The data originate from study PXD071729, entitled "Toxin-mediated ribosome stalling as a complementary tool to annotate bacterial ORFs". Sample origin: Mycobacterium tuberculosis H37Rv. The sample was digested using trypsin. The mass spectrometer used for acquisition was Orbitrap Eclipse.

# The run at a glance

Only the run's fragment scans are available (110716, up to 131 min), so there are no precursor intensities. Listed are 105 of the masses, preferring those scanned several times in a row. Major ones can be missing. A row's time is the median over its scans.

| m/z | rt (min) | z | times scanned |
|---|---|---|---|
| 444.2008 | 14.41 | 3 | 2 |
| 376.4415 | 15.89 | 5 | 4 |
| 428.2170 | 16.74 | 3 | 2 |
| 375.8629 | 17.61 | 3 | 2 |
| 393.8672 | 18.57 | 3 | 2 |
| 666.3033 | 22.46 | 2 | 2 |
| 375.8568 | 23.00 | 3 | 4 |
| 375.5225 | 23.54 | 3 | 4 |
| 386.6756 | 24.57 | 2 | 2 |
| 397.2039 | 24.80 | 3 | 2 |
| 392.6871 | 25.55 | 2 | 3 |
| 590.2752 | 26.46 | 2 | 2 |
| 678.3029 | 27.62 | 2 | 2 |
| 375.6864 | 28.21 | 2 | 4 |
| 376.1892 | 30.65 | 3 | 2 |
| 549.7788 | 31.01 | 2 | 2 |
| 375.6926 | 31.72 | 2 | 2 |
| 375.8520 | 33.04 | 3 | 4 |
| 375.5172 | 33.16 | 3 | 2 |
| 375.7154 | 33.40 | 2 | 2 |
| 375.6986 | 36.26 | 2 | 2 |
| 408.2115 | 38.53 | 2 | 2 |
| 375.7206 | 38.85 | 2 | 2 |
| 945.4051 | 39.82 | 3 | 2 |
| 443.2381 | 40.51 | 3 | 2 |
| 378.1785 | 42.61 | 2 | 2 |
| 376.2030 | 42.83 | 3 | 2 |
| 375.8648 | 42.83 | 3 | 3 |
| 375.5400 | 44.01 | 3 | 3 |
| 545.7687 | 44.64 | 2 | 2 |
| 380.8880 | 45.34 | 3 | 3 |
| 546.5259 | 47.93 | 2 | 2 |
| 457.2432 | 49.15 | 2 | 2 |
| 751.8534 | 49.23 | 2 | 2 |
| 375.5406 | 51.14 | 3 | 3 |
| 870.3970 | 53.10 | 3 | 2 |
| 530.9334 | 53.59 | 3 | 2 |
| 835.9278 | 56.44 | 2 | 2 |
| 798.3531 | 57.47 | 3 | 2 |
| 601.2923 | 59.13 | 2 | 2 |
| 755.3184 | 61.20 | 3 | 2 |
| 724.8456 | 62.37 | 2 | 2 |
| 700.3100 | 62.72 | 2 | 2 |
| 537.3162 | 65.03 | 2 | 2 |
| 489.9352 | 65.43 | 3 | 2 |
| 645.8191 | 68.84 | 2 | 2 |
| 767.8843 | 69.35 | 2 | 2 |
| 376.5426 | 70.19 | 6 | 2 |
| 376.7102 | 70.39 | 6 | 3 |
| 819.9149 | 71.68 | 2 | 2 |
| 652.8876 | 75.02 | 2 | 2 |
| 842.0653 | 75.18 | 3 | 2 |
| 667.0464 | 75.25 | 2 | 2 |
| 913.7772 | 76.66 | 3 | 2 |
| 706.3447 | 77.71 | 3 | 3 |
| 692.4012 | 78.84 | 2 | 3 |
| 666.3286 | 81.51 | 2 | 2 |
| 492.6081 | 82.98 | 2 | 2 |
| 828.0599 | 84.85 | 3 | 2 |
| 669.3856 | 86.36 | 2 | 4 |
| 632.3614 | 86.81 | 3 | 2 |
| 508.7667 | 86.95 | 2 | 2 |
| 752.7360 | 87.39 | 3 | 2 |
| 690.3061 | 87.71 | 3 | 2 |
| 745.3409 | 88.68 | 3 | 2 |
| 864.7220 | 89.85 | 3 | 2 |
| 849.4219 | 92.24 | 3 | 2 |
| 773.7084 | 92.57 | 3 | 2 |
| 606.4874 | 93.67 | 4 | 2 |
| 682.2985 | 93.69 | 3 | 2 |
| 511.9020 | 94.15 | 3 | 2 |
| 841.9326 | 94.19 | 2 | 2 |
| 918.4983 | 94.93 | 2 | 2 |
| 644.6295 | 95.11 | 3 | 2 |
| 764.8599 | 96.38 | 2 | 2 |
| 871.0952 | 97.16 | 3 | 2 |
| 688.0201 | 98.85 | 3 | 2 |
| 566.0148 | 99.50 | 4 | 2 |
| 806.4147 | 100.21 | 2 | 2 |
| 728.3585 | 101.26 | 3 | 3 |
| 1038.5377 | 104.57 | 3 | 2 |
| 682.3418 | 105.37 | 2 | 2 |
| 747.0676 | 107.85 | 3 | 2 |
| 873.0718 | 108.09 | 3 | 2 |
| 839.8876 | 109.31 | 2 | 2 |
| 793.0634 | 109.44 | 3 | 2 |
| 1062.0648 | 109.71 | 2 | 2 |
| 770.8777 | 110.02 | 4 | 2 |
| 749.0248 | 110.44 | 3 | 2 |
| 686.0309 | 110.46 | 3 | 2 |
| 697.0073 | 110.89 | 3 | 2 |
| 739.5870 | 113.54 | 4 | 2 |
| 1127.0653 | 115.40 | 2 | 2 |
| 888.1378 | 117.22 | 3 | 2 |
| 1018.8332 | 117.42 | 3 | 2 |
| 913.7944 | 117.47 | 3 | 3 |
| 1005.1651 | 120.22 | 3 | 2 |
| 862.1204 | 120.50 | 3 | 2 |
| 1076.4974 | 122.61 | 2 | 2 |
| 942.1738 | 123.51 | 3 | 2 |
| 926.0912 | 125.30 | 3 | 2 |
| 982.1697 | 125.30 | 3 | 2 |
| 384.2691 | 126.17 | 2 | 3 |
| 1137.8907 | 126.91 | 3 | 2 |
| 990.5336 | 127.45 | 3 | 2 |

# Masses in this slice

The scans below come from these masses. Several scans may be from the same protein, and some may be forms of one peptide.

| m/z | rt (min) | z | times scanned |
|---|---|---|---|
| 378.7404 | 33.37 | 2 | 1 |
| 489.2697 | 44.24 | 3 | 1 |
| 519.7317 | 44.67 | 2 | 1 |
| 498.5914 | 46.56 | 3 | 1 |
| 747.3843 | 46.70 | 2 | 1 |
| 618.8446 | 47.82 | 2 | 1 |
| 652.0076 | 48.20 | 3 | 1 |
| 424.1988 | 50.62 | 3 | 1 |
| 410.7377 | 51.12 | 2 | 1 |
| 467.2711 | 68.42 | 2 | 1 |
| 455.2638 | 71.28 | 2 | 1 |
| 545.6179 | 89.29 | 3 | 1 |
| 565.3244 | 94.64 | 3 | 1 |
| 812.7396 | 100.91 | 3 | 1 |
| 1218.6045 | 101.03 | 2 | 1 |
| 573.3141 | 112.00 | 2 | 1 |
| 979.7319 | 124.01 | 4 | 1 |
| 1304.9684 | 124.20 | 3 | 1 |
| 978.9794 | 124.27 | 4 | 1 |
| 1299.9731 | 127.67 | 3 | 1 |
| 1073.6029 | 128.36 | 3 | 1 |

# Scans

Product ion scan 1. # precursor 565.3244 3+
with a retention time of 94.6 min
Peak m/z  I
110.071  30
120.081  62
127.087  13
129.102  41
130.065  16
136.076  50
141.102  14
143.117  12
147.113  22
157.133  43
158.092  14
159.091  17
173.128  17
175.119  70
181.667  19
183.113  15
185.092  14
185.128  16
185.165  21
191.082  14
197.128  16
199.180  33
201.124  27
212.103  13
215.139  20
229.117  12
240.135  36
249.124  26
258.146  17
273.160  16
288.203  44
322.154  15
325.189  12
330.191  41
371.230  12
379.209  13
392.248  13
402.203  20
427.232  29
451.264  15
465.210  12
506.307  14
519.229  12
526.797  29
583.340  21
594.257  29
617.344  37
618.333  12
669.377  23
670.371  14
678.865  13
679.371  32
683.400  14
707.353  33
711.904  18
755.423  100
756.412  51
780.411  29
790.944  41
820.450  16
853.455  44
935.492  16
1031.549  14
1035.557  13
Top candidate: LASGSLLGPDRPIELR
Estimated confidence: 0.99
Source protein: Malate dehydrogenase (mdh, P9WK13)
Peak identities:
755.423  y14++
175.119  y1
288.203  y2
157.133  a2
790.944  y15++
240.135  GSL-H2O internal
526.797  y9++
583.340  y10++
711.904  y13++
258.146  GSL internal
185.128  b2
683.400  y12++
158.092  y1-NH3
392.248  y6++
1035.557  y9-NH3
371.230  GSLL internal

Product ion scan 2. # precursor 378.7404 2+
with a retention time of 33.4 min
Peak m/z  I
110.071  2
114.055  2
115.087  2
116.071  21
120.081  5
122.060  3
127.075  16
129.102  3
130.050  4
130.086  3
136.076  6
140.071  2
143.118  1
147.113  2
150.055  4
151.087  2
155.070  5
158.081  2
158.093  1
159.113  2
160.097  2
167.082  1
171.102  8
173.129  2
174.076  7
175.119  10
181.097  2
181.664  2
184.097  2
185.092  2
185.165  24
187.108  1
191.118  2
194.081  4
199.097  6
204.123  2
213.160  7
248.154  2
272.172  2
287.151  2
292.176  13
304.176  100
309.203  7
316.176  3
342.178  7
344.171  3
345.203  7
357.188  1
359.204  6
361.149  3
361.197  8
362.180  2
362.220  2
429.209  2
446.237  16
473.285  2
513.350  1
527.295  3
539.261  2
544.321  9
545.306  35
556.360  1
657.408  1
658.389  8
Top candidate: VLAVAQR
Estimated confidence: 0.90
Source protein: Probable cation-transporting ATPase I (ctpI, P9WPS5)
Peak identities:
185.165  a2
175.119  y1
544.321  y5
213.160  b2
527.295  y5-NH3
473.285  y4
158.093  y1-NH3
657.408  y6
357.188  y3-NH3

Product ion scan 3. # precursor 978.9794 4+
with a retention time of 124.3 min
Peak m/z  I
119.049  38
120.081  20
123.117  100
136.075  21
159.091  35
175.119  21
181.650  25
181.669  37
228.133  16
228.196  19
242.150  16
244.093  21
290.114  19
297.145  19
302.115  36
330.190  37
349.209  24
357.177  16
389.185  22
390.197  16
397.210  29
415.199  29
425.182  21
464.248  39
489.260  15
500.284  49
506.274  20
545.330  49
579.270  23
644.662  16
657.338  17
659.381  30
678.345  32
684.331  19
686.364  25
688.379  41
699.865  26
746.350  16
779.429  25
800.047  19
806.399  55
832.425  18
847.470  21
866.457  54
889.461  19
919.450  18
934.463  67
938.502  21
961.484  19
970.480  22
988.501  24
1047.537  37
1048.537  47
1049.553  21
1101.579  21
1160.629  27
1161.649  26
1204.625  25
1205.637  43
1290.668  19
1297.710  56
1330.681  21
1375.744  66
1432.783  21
Top candidate: DWLLGTPADDWVSM[Oxidation]AVVSDGSYGVPEGLISSFPVTTK
Estimated confidence: 0.60
Alternatives: something unlisted [0.40]
Source protein: Malate dehydrogenase (mdh, P9WK13), if the peptide is right
Peak identities:
1375.744  y13
866.457  y8
545.330  y5
688.379  y13++
302.115  b2
159.091  imm W
415.199  b3
397.210  PEGL internal
779.429  y7
349.209  y3
136.075  imm Y
120.081  imm F

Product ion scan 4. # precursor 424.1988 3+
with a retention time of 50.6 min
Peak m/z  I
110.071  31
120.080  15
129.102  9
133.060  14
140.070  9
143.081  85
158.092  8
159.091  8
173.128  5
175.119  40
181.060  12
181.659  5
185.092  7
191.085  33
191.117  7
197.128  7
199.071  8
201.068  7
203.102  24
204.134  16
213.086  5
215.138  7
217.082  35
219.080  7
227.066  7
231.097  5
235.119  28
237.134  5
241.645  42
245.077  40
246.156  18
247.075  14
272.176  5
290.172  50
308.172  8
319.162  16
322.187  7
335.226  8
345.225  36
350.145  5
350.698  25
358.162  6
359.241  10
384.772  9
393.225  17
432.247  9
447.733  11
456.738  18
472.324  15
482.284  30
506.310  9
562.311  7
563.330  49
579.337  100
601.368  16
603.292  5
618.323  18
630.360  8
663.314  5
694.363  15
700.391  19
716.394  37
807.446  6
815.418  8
Top candidate: DQDPDHGLAFR
Estimated confidence: 0.99
Source protein: Uncharacterized protein Rv2568c (Rv2568c, P9WL95)
Peak identities:
563.330  y5
175.119  y1
110.071  imm H
350.698  y6++
700.391  y6
456.738  y8++
393.225  y3
120.080  imm F
447.733  y8-H2O++
506.310  y4
308.172  HGL internal
158.092  y1-NH3
815.418  y7
227.066  b2-NH3
322.187  y2
350.145  PDH internal
Probable co-eluting peptide: SMDELDPHVAR/3 at m/z 423.87, with b2 219.080, y2 246.156, y3 345.225, y4 482.284, y5 579.337, y6 694.363, y7 807.446

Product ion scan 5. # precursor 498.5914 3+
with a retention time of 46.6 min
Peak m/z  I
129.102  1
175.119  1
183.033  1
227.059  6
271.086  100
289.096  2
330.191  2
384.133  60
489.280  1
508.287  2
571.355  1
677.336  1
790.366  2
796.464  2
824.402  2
Top candidate: LVDTKFPSNTESR
Estimated confidence: 0.60
Alternatives: something unlisted [0.40]
Source protein: Uncharacterized protein Rv2206 (Rv2206, P9WLI5), if the peptide is right
Peak identities:
790.366  y7
175.119  y1

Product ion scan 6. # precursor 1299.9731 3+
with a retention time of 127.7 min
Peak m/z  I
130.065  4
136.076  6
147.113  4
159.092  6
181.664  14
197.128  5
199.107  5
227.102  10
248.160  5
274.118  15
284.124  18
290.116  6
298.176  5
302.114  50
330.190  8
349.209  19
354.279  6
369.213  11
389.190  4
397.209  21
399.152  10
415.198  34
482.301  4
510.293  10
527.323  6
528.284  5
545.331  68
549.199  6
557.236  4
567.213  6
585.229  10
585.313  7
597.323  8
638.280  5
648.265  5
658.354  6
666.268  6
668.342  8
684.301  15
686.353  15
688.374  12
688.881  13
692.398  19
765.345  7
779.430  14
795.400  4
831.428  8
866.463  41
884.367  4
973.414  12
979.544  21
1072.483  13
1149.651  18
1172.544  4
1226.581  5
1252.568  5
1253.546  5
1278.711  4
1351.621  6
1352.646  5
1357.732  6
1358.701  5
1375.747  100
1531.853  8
Top candidate: DWLLGTPADDWVSMAVVSDGSYGVPEGLISSFPVTTK isolated at M+1
Estimated confidence: 0.90
Source protein: Malate dehydrogenase (mdh, P9WK13)
Peak identities:
1375.747  y13
545.331  y5
302.114  b2
866.463  y8
415.198  b3
397.209  PEGL internal
979.544  y9
349.209  y3
692.398  y6
1149.651  y11
284.124  PAD internal
274.118  a2
686.353  b6
684.301  PADDWV internal
779.430  y7
688.881  y13++ isotope
688.374  y13++
369.213  LGTP internal
510.293  PEGLI internal
399.152  PADD internal
585.229  PADDW internal
227.102  PE internal
1531.853  y15
668.342  b6-H2O
597.323  PEGLIS internal
527.323  y5-H2O
658.354  a6
290.116  SMA internal
136.076  imm Y
1351.621  b12-H2O
159.092  imm W
1357.732  y13-H2O
298.176  PVT internal
528.284  b4
1252.568  b11-H2O
248.160  y2
199.107  TP internal
197.128  VP internal
147.113  y1

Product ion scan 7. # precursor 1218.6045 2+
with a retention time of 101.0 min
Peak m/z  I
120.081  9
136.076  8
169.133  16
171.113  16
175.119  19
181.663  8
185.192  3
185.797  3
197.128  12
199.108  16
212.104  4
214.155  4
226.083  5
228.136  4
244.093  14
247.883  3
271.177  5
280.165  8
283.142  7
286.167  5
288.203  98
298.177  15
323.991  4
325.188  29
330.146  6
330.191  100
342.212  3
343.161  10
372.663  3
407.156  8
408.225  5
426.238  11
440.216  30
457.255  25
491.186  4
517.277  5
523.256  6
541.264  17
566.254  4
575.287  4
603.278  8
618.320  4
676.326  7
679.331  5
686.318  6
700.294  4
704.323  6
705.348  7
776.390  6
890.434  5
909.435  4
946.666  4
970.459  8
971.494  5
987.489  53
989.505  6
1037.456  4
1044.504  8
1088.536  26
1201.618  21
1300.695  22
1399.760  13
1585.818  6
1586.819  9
Top candidate: TPVQDYFGEVVLTPNASGGTDLR
Estimated confidence: 0.99
Source protein: Conserved protein (Rv1919c, O53961)
Peak identities:
288.203  y2
987.489  y10
440.216  PVQD internal
325.188  PVQ internal
1088.536  y11
1300.695  y13
1201.618  y12
175.119  y1
541.264  b5
199.108  b2
171.113  a2
169.133  PV-CO internal
298.177  b3
244.093  QD internal
1399.760  y14
197.128  PV internal
426.238  b4
343.161  VQD internal
1586.819  y16 isotope
120.081  imm F
603.278  PVQDY internal
407.156  QDY internal
970.459  y10-NH3
280.165  b3-H2O
136.076  imm Y
283.142  PNA internal
705.348  y7
523.256  b5-H2O
704.323  b6
1585.818  y16
686.318  b6-H2O
776.390  y8
890.434  y9
271.177  y2-NH3
408.225  b4-H2O
1037.456  b9
212.104  PN internal
618.320  y6
228.136  VQ internal

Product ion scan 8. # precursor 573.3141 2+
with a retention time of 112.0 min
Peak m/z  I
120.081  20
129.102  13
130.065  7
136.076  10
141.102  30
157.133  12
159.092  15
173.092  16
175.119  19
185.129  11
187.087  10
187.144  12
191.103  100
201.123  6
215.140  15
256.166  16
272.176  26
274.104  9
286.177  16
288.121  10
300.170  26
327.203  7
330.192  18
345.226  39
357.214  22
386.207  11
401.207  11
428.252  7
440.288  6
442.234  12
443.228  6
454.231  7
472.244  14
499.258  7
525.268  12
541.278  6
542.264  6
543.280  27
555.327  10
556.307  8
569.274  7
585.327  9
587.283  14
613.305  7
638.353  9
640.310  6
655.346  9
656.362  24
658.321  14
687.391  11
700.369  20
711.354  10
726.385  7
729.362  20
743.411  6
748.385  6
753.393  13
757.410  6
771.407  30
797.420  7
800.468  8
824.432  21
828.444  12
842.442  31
Top candidate: LWTDALAALTA
Estimated confidence: 0.99
Source protein: Alkyl hydroperoxide reductase E (ahpE, P9WIE3)
Peak identities:
191.103  y2
842.442  b8
771.407  b7
272.176  a2
300.170  b2
357.214  y4-H2O
824.432  b8-H2O
700.369  b6
286.177  y3-H2O
256.166  ALA internal
173.092  y2-H2O
159.092  imm W
587.283  b5
753.393  b7-H2O
828.444  y9-H2O
401.207  TDAL internal
288.121  TDA internal
569.274  b5-H2O
428.252  y5-H2O
327.203  ALAA internal
743.411  a7

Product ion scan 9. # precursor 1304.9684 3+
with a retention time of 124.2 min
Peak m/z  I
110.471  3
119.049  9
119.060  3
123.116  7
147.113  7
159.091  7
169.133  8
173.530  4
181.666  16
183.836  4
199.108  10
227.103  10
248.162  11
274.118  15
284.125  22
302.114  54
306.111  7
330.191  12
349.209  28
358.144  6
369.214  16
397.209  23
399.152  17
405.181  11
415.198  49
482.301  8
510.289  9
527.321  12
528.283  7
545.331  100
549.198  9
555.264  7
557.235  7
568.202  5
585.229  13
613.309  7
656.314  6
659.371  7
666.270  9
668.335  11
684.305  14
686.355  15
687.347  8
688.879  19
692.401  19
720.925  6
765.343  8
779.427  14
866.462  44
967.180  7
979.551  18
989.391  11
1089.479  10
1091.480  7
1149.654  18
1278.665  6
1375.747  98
Top candidate: DWLLGTPADDWVSM[Oxidation]AVVSDGSYGVPEGLISSFPVTTK
Estimated confidence: 0.90
Source protein: Malate dehydrogenase (mdh, P9WK13)
Peak identities:
545.331  y5
1375.747  y13
302.114  b2
415.198  b3
866.462  y8
349.209  y3
397.209  PEGL internal
284.125  PAD internal
692.401  y6
979.551  y9
1149.654  y11
399.152  PADD internal
369.214  LGTP internal
274.118  a2
686.355  b6
779.427  y7
684.305  PADDWV internal
585.229  PADDW internal
527.321  y5-H2O
668.335  b6-H2O
248.162  y2
405.181  VSM[Oxidation]A internal
199.108  TP internal
227.103  PE internal
306.111  SM[Oxidation]A internal
159.091  imm W
528.283  b4
147.113  y1

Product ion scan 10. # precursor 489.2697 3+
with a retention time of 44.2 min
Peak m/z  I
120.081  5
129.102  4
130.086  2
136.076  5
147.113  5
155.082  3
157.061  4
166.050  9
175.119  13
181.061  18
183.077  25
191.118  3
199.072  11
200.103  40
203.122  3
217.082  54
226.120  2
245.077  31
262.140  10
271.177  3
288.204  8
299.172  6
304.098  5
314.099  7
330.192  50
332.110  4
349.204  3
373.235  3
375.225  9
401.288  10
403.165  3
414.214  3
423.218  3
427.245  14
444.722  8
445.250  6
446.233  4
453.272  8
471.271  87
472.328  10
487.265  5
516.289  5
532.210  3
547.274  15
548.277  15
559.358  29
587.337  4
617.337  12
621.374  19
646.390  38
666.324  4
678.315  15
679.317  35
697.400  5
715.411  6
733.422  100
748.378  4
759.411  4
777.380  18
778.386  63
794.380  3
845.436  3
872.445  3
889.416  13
Top candidate: KGPVAPAPMTAAQAR
Estimated confidence: 0.90
Source protein: Uncharacterized protein Rv2206 (Rv2206, P9WLI5)
Peak identities:
621.374  b7
427.245  y4-H2O
175.119  y1
617.337  y6
445.250  y4
516.289  y5
748.378  y7
414.214  y8-H2O++
423.218  y8++
845.436  y8
Probable co-eluting peptide: AQVMGDLDK/2 at m/z 488.74, with y1 147.113, b2 200.103, y2 262.140, b3 299.172, y3 375.225, y5 547.274, y6 678.315, y7 777.380

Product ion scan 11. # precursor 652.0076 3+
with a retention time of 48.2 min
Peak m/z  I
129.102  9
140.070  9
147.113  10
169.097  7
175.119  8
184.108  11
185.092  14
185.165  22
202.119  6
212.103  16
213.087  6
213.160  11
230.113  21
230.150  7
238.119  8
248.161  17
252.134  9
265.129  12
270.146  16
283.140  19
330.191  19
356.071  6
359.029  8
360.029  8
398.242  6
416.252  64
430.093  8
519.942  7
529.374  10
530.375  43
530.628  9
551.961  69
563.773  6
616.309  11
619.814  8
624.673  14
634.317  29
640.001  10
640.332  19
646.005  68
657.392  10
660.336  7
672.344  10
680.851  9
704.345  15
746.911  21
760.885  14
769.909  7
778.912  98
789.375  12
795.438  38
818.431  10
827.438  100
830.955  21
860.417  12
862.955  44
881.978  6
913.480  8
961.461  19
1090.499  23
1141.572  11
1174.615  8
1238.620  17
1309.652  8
Top candidate: QTAPPVRPM[Oxidation]TSDQLPATK
Estimated confidence: 0.99
Source protein: Conserved protein (Rv2237A, I6XDU8)
Peak identities:
827.438  y15++
778.912  y14++
551.961  y15+++
646.005  prec-H2O+++
416.252  y4
862.955  y16++
795.438  y15-CH4SO++
230.113  b2
830.955  y16-CH4SO++
746.911  y14-CH4SO++
283.140  b3-H2O
248.161  y2
270.146  TAP internal
212.103  b2-H2O
704.345  b13-H2O++
760.885  b14-H2O++
147.113  y1
818.431  y15-H2O++
657.392  y6
129.102  y1-H2O
252.134  TAP-H2O internal
680.851  y12++
913.480  y17++
769.909  y14-H2O++
230.150  y2-H2O
169.097  AP internal
213.087  b2-NH3
202.119  a2
398.242  y4-H2O

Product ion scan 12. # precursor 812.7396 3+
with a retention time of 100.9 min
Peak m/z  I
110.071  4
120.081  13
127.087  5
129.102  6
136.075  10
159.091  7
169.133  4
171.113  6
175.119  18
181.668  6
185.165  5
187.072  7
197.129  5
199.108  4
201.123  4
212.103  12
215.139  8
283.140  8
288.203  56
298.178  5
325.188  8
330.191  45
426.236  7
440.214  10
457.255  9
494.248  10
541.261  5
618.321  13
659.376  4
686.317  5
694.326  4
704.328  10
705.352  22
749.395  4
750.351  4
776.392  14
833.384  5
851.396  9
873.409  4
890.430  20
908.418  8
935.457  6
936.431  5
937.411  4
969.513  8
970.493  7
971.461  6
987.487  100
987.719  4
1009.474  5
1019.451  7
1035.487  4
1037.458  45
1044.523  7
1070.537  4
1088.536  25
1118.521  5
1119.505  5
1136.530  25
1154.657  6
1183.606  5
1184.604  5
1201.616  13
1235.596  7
The same neutral mass as scan 7, in a different charge state and at about the same time. Recurring here: that scan's y2, y6, y7, y8, y9, y10, y11 and y12.
Top candidate: TPVQDYFGEVVLTPNASGGTDLR
Estimated confidence: 0.99
Source protein: Conserved protein (Rv1919c, O53961)
Peak identities:
987.487  y10
288.203  y2
1037.458  b9
1088.536  y11
1136.530  b10
705.352  y7
890.430  y9
175.119  y1
776.392  y8
120.081  imm F
1201.616  y12
618.321  y6
212.103  PN internal
440.214  PVQD internal
704.328  b6
494.248  y10++
136.075  imm Y
851.396  b7
215.139  LT internal
325.188  PVQ internal
283.140  PNA internal
908.418  b8
1235.596  b11
1019.451  b9-H2O
426.236  b4
187.072  GE internal
171.113  a2
1184.604  y12-H2O isotope
541.261  b5
686.317  b6-H2O
298.178  b3
1183.606  y12-H2O
833.384  b7-H2O
197.129  PV internal
1118.521  b10-H2O
1119.505  b10-NH3
169.133  PV-CO internal
199.108  b2
873.409  y9-NH3
750.351  PVQDYF internal

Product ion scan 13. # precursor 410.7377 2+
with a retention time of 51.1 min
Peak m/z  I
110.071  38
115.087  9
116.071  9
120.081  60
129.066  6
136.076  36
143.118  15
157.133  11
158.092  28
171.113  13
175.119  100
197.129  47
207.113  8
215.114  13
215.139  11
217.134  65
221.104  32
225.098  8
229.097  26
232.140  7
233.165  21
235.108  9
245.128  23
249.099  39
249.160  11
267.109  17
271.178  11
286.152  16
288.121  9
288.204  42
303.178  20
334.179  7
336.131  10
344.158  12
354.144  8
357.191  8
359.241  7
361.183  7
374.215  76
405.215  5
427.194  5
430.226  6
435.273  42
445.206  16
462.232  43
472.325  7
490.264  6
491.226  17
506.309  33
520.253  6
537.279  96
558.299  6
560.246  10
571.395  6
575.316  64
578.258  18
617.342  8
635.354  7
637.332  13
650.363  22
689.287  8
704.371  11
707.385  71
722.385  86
Top candidate: LGLYAAGR
Estimated confidence: 0.99
Source protein: Uncharacterized protein Rv2206 (Rv2206, P9WLI5)
Peak identities:
175.119  y1
537.279  y5
374.215  y4
707.385  y7
136.076  imm Y
158.092  y1-NH3
650.363  y6
303.178  y3
286.152  y3-NH3
143.118  a2
215.114  y2-NH3
171.113  b2
357.191  y4-NH3
334.179  GLY internal
232.140  y2
520.253  y5-NH3
405.215  GLYA internal

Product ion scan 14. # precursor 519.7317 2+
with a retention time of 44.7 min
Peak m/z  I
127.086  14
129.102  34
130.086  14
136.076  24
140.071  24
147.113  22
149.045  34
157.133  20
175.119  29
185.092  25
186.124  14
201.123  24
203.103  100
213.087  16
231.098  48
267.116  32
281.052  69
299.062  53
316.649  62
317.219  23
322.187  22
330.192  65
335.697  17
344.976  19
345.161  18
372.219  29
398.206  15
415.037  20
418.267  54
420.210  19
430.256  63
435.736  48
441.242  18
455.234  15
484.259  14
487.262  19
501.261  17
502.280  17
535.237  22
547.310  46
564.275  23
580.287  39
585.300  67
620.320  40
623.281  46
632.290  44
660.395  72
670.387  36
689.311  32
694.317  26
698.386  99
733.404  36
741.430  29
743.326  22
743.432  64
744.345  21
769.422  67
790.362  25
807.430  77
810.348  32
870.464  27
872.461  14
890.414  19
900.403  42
Top candidate: VEMDEPYR
Estimated confidence: 0.90
Source protein: Uncharacterized protein Rv2568c (Rv2568c, P9WL95)
Peak identities:
810.348  y6
175.119  y1
201.123  a2
136.076  imm Y
564.275  y4
Probable co-eluting peptide: ERELGLATGPDGKES/3 at m/z 520.26, with y4 420.210, y5 535.237, b5 585.300, y6 632.290, y7 689.311, b6 698.386, b7 769.422, y8 790.362, b8 870.464

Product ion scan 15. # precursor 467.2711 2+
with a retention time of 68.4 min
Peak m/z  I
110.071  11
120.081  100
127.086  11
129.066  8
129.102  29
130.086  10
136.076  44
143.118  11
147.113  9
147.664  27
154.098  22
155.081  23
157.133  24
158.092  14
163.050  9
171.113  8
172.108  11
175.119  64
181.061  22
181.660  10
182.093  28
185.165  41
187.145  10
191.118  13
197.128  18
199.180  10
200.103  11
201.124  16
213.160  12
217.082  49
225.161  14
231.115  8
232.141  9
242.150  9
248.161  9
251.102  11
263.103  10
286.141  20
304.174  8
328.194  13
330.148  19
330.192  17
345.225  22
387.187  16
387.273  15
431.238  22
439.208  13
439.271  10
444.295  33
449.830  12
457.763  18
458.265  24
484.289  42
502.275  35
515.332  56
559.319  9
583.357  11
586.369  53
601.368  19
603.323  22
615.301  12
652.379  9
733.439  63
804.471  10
Top candidate: QAFAAVLGR isolated at M+1
Estimated confidence: 0.99
Source protein: Probable cation-transporting ATPase I (ctpI, P9WPS5)
Peak identities:
120.081  imm F
175.119  y1
733.439  y7
515.332  y5
586.369  y6
444.295  y4
182.093  b2-H2O
458.265  prec-H2O++ isotope
345.225  y3
330.148  b3-NH3
457.763  prec-H2O++
158.092  y1-NH3
172.108  a2
200.103  b2
804.471  y8
232.141  y2
242.150  AAV internal

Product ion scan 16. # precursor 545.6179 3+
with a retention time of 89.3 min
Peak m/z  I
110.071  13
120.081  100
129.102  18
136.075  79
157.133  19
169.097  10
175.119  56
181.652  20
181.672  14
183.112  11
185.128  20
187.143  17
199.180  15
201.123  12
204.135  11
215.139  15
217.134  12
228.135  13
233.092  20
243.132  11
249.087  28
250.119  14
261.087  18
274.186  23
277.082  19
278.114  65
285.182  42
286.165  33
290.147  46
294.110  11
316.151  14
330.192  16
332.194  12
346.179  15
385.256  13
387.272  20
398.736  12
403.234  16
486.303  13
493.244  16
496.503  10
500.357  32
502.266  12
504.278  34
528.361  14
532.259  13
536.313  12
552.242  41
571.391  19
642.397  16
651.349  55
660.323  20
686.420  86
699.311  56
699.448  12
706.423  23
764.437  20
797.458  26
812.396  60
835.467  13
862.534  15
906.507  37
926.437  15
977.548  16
Top candidate: SDLLEANGAIFTAQGK
Estimated confidence: 0.98
Source protein: Malate dehydrogenase (mdh, P9WK13)
Peak identities:
120.081  imm F
651.349  y6
504.278  y5
764.437  y7
129.102  y1-H2O
403.234  y4
316.151  b3
835.467  y8
332.194  y3
204.135  y2
Probable co-eluting peptide: YNLFFDDR/2 at m/z 545.25, with y1 175.119, b2 278.114, y2 290.147, y4 552.242, y5 699.311, y6 812.396, y7 926.437

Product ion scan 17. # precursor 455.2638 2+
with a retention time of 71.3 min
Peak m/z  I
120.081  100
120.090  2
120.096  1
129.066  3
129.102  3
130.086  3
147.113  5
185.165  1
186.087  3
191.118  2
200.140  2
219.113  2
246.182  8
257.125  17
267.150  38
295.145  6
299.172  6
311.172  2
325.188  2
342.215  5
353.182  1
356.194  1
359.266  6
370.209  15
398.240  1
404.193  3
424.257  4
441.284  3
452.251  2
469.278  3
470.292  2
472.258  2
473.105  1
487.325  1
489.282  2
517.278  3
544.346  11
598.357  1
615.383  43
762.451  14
Top candidate: FFAGQLVK
Estimated confidence: 0.99
Source protein: Conserved protein (Rv1919c, O53961)
Peak identities:
120.081  imm F
615.383  y6
267.150  a2
257.125  AGQ internal
370.209  AGQL internal
762.451  y7
544.346  y5
246.182  y2
299.172  GQL internal
359.266  y3
295.145  b2
147.113  y1
186.087  GQ internal
130.086  y1-NH3
129.102  y1-H2O
129.066  AG internal
404.193  FAGQ internal
191.118  FA-CO internal
219.113  FA internal
398.240  GQLV internal
487.325  y4
598.357  y6-NH3

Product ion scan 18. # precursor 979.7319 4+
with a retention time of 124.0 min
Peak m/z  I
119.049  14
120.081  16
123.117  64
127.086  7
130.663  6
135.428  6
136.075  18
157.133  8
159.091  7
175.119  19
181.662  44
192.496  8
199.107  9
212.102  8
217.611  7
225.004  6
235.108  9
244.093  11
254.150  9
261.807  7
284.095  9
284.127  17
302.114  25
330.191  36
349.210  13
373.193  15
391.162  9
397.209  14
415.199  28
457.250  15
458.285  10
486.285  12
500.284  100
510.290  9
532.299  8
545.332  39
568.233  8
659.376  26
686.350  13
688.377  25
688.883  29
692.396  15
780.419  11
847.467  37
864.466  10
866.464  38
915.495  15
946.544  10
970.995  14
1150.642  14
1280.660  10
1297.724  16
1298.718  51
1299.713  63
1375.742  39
Top candidate: DWLLGTPADDWVSM[Oxidation]AVVSDGSYGVPEGLISSFPVTTK isolated at M+3
Estimated confidence: 0.55
Alternatives: DWLLGTPADDW[Oxidation]VSMAVVSDGSYGVPEGLISSFPVTTK isolated at M+3 [0.05]; something unlisted [0.40]
Source protein: Malate dehydrogenase (mdh, P9WK13), if the peptide is right
Peak identities under the best match:
545.332  y5
1375.742  y13
866.464  y8
688.883  y13++ isotope
415.199  b3
688.377  y13++
302.114  b2
136.075  imm Y
284.127  PAD internal
120.081  imm F
692.396  y6
397.209  PEGL internal
349.210  y3
686.350  b6
510.290  PEGLI internal
254.150  GVP internal
159.091  imm W

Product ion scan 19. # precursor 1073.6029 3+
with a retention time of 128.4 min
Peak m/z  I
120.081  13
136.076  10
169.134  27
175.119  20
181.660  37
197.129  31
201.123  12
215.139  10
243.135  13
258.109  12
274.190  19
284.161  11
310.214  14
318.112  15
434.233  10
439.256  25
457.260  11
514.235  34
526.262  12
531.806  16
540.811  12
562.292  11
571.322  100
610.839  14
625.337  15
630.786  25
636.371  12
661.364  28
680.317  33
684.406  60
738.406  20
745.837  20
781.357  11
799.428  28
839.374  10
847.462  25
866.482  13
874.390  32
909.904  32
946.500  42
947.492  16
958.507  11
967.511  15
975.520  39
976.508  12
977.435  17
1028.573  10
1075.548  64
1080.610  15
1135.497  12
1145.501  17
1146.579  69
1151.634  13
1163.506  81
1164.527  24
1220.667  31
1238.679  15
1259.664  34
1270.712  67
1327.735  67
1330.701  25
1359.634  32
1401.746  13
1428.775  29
Top candidate: LPGSAAAAVQTLASPVLELTGPVVQSVVQTTGR isolated at M+1
Estimated confidence: 0.90
Source protein: Probable cation-transporting ATPase I (ctpI, P9WPS5)
Peak identities:
1270.712  y12
1327.735  y13
975.520  y9
1220.667  b14-H2O
1428.775  y14
661.364  y6
439.256  PVLE internal
847.462  y8
738.406  b9
175.119  y1
967.511  b11
1080.610  b12
1238.679  b14
310.214  PVL internal
866.482  b10
1151.634  b13
562.292  y5
284.161  SPV internal
958.507  y9-NH3
434.233  y4

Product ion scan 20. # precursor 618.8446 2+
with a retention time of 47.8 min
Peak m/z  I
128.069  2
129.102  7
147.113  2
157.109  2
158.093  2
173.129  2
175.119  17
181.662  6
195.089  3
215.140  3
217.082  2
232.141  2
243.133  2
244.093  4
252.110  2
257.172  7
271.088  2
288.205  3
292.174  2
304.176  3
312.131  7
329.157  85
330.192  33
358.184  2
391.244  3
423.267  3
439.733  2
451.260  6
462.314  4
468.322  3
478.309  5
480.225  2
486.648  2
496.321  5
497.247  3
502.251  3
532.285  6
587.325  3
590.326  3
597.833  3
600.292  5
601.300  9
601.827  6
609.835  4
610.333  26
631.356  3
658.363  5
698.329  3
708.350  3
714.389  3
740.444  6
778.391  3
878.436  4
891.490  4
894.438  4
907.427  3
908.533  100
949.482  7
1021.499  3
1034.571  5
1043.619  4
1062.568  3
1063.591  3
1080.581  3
Top candidate: RGDPAPGGIGAIR
Estimated confidence: 0.99
Source protein: Conserved protein (Rv1919c, O53961)
Peak identities:
908.533  y10
329.157  b3
610.333  prec-NH3++
175.119  y1
312.131  b3-NH3
949.482  b11
532.285  y12-NH3++
740.444  y8
1034.571  a12
609.835  prec-H2O++
497.247  b5
708.350  b8
288.205  y2
1080.581  y12
1062.568  b12
157.109  y1-H2O
439.733  b10++
480.225  b5-NH3
158.093  y1-NH3

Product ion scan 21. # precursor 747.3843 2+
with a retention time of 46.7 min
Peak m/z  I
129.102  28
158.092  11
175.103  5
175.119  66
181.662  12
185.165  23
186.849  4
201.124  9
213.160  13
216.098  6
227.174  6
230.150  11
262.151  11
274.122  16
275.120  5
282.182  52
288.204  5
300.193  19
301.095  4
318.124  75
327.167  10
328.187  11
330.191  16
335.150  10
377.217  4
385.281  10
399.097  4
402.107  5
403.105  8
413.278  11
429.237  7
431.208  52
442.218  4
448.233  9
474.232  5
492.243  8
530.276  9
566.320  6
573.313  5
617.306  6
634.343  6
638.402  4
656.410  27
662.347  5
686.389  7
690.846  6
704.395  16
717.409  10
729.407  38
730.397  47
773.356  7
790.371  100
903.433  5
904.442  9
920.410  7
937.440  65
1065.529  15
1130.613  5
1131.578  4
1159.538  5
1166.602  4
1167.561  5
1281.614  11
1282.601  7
Top candidate: LVDTKFPSNTESR
Estimated confidence: 0.99
Source protein: Uncharacterized protein Rv2206 (Rv2206, P9WLI5)
Peak identities:
790.371  y7
175.119  y1
937.440  y8
185.165  a2
300.193  a3
704.395  b6
1065.529  y9
213.160  b2
230.150  TK internal
262.151  y2
158.092  y1-NH3
328.187  b3
1281.614  y11
492.243  y4
773.356  y7-NH3
429.237  b4
686.389  b6-H2O
920.410  y8-NH3
690.846  y12++
216.098  NT internal
474.232  y4-H2O
377.217  TKF internal
1166.602  y10

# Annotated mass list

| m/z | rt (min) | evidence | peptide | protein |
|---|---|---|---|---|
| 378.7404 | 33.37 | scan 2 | VLAVAQR | ctpI |
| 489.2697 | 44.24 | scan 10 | KGPVAPAPMTAAQAR | Rv2206 |
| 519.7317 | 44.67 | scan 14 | VEMDEPYR | Rv2568c |
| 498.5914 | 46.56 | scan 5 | LVDTKFPSNTESR (uncertain) | Rv2206, if the peptide is right |
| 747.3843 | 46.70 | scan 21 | LVDTKFPSNTESR | Rv2206 |
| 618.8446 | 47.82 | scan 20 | RGDPAPGGIGAIR | Conserved protein (O53961) |
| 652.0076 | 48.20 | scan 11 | QTAPPVRPM[Oxidation]TSDQLPATK | Conserved protein (I6XDU8) |
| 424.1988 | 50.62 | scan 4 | DQDPDHGLAFR | Rv2568c |
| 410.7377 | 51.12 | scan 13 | LGLYAAGR | Rv2206 |
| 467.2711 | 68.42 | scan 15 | QAFAAVLGR isolated at M+1 | ctpI |
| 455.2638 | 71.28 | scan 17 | FFAGQLVK | Conserved protein (O53961) |
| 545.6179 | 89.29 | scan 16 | SDLLEANGAIFTAQGK | mdh |
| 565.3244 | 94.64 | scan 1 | LASGSLLGPDRPIELR | mdh |
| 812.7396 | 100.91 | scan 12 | TPVQDYFGEVVLTPNASGGTDLR | Conserved protein (O53961) |
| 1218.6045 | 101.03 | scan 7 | TPVQDYFGEVVLTPNASGGTDLR | Conserved protein (O53961) |
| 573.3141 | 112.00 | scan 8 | LWTDALAALTA | ahpE |
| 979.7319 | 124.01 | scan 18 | DWLLGTPADDWVSM[Oxidation]AVVSDGSYGVPEGLISSFPVTTK isolated at M+3 (uncertain) | mdh, if the peptide is right |
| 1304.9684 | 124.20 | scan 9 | DWLLGTPADDWVSM[Oxidation]AVVSDGSYGVPEGLISSFPVTTK | mdh |
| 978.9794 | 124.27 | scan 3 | DWLLGTPADDWVSM[Oxidation]AVVSDGSYGVPEGLISSFPVTTK (uncertain) | mdh, if the peptide is right |
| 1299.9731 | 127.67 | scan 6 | DWLLGTPADDWVSMAVVSDGSYGVPEGLISSFPVTTK isolated at M+1 | mdh |
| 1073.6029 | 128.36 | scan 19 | LPGSAAAAVQTLASPVLELTGPVVQSVVQTTGR isolated at M+1 | ctpI |

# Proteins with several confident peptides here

- Scans 1, 6, 9 and 16: 3 peptides of Malate dehydrogenase (mdh, P9WK13). These scans cover residues 25-40, 100-115 and 253-289 of its 329 residues. Scans 3 and 18 may belong here too.
- Scans 2, 15 and 19: 3 peptides of Probable cation-transporting ATPase I (ctpI, P9WPS5). These scans cover residues 27-59, 391-399 and 1203-1209 of its 1632 residues.
- Scans 4 and 14: 2 peptides of Uncharacterized protein Rv2568c (Rv2568c, P9WL95). These scans cover residues 115-125 and 160-167 of its 341 residues.
- Scans 7, 12, 17 and 20: 3 peptides of Conserved protein (Rv1919c, O53961). These scans cover residues 47-59, 90-112 and 138-145 of its 154 residues.
- Scans 10, 13 and 21: 3 peptides of Uncharacterized protein Rv2206 (Rv2206, P9WLI5). These scans cover residues 65-79, 193-205 and 208-215 of its 236 residues. Scan 5 may belong here too.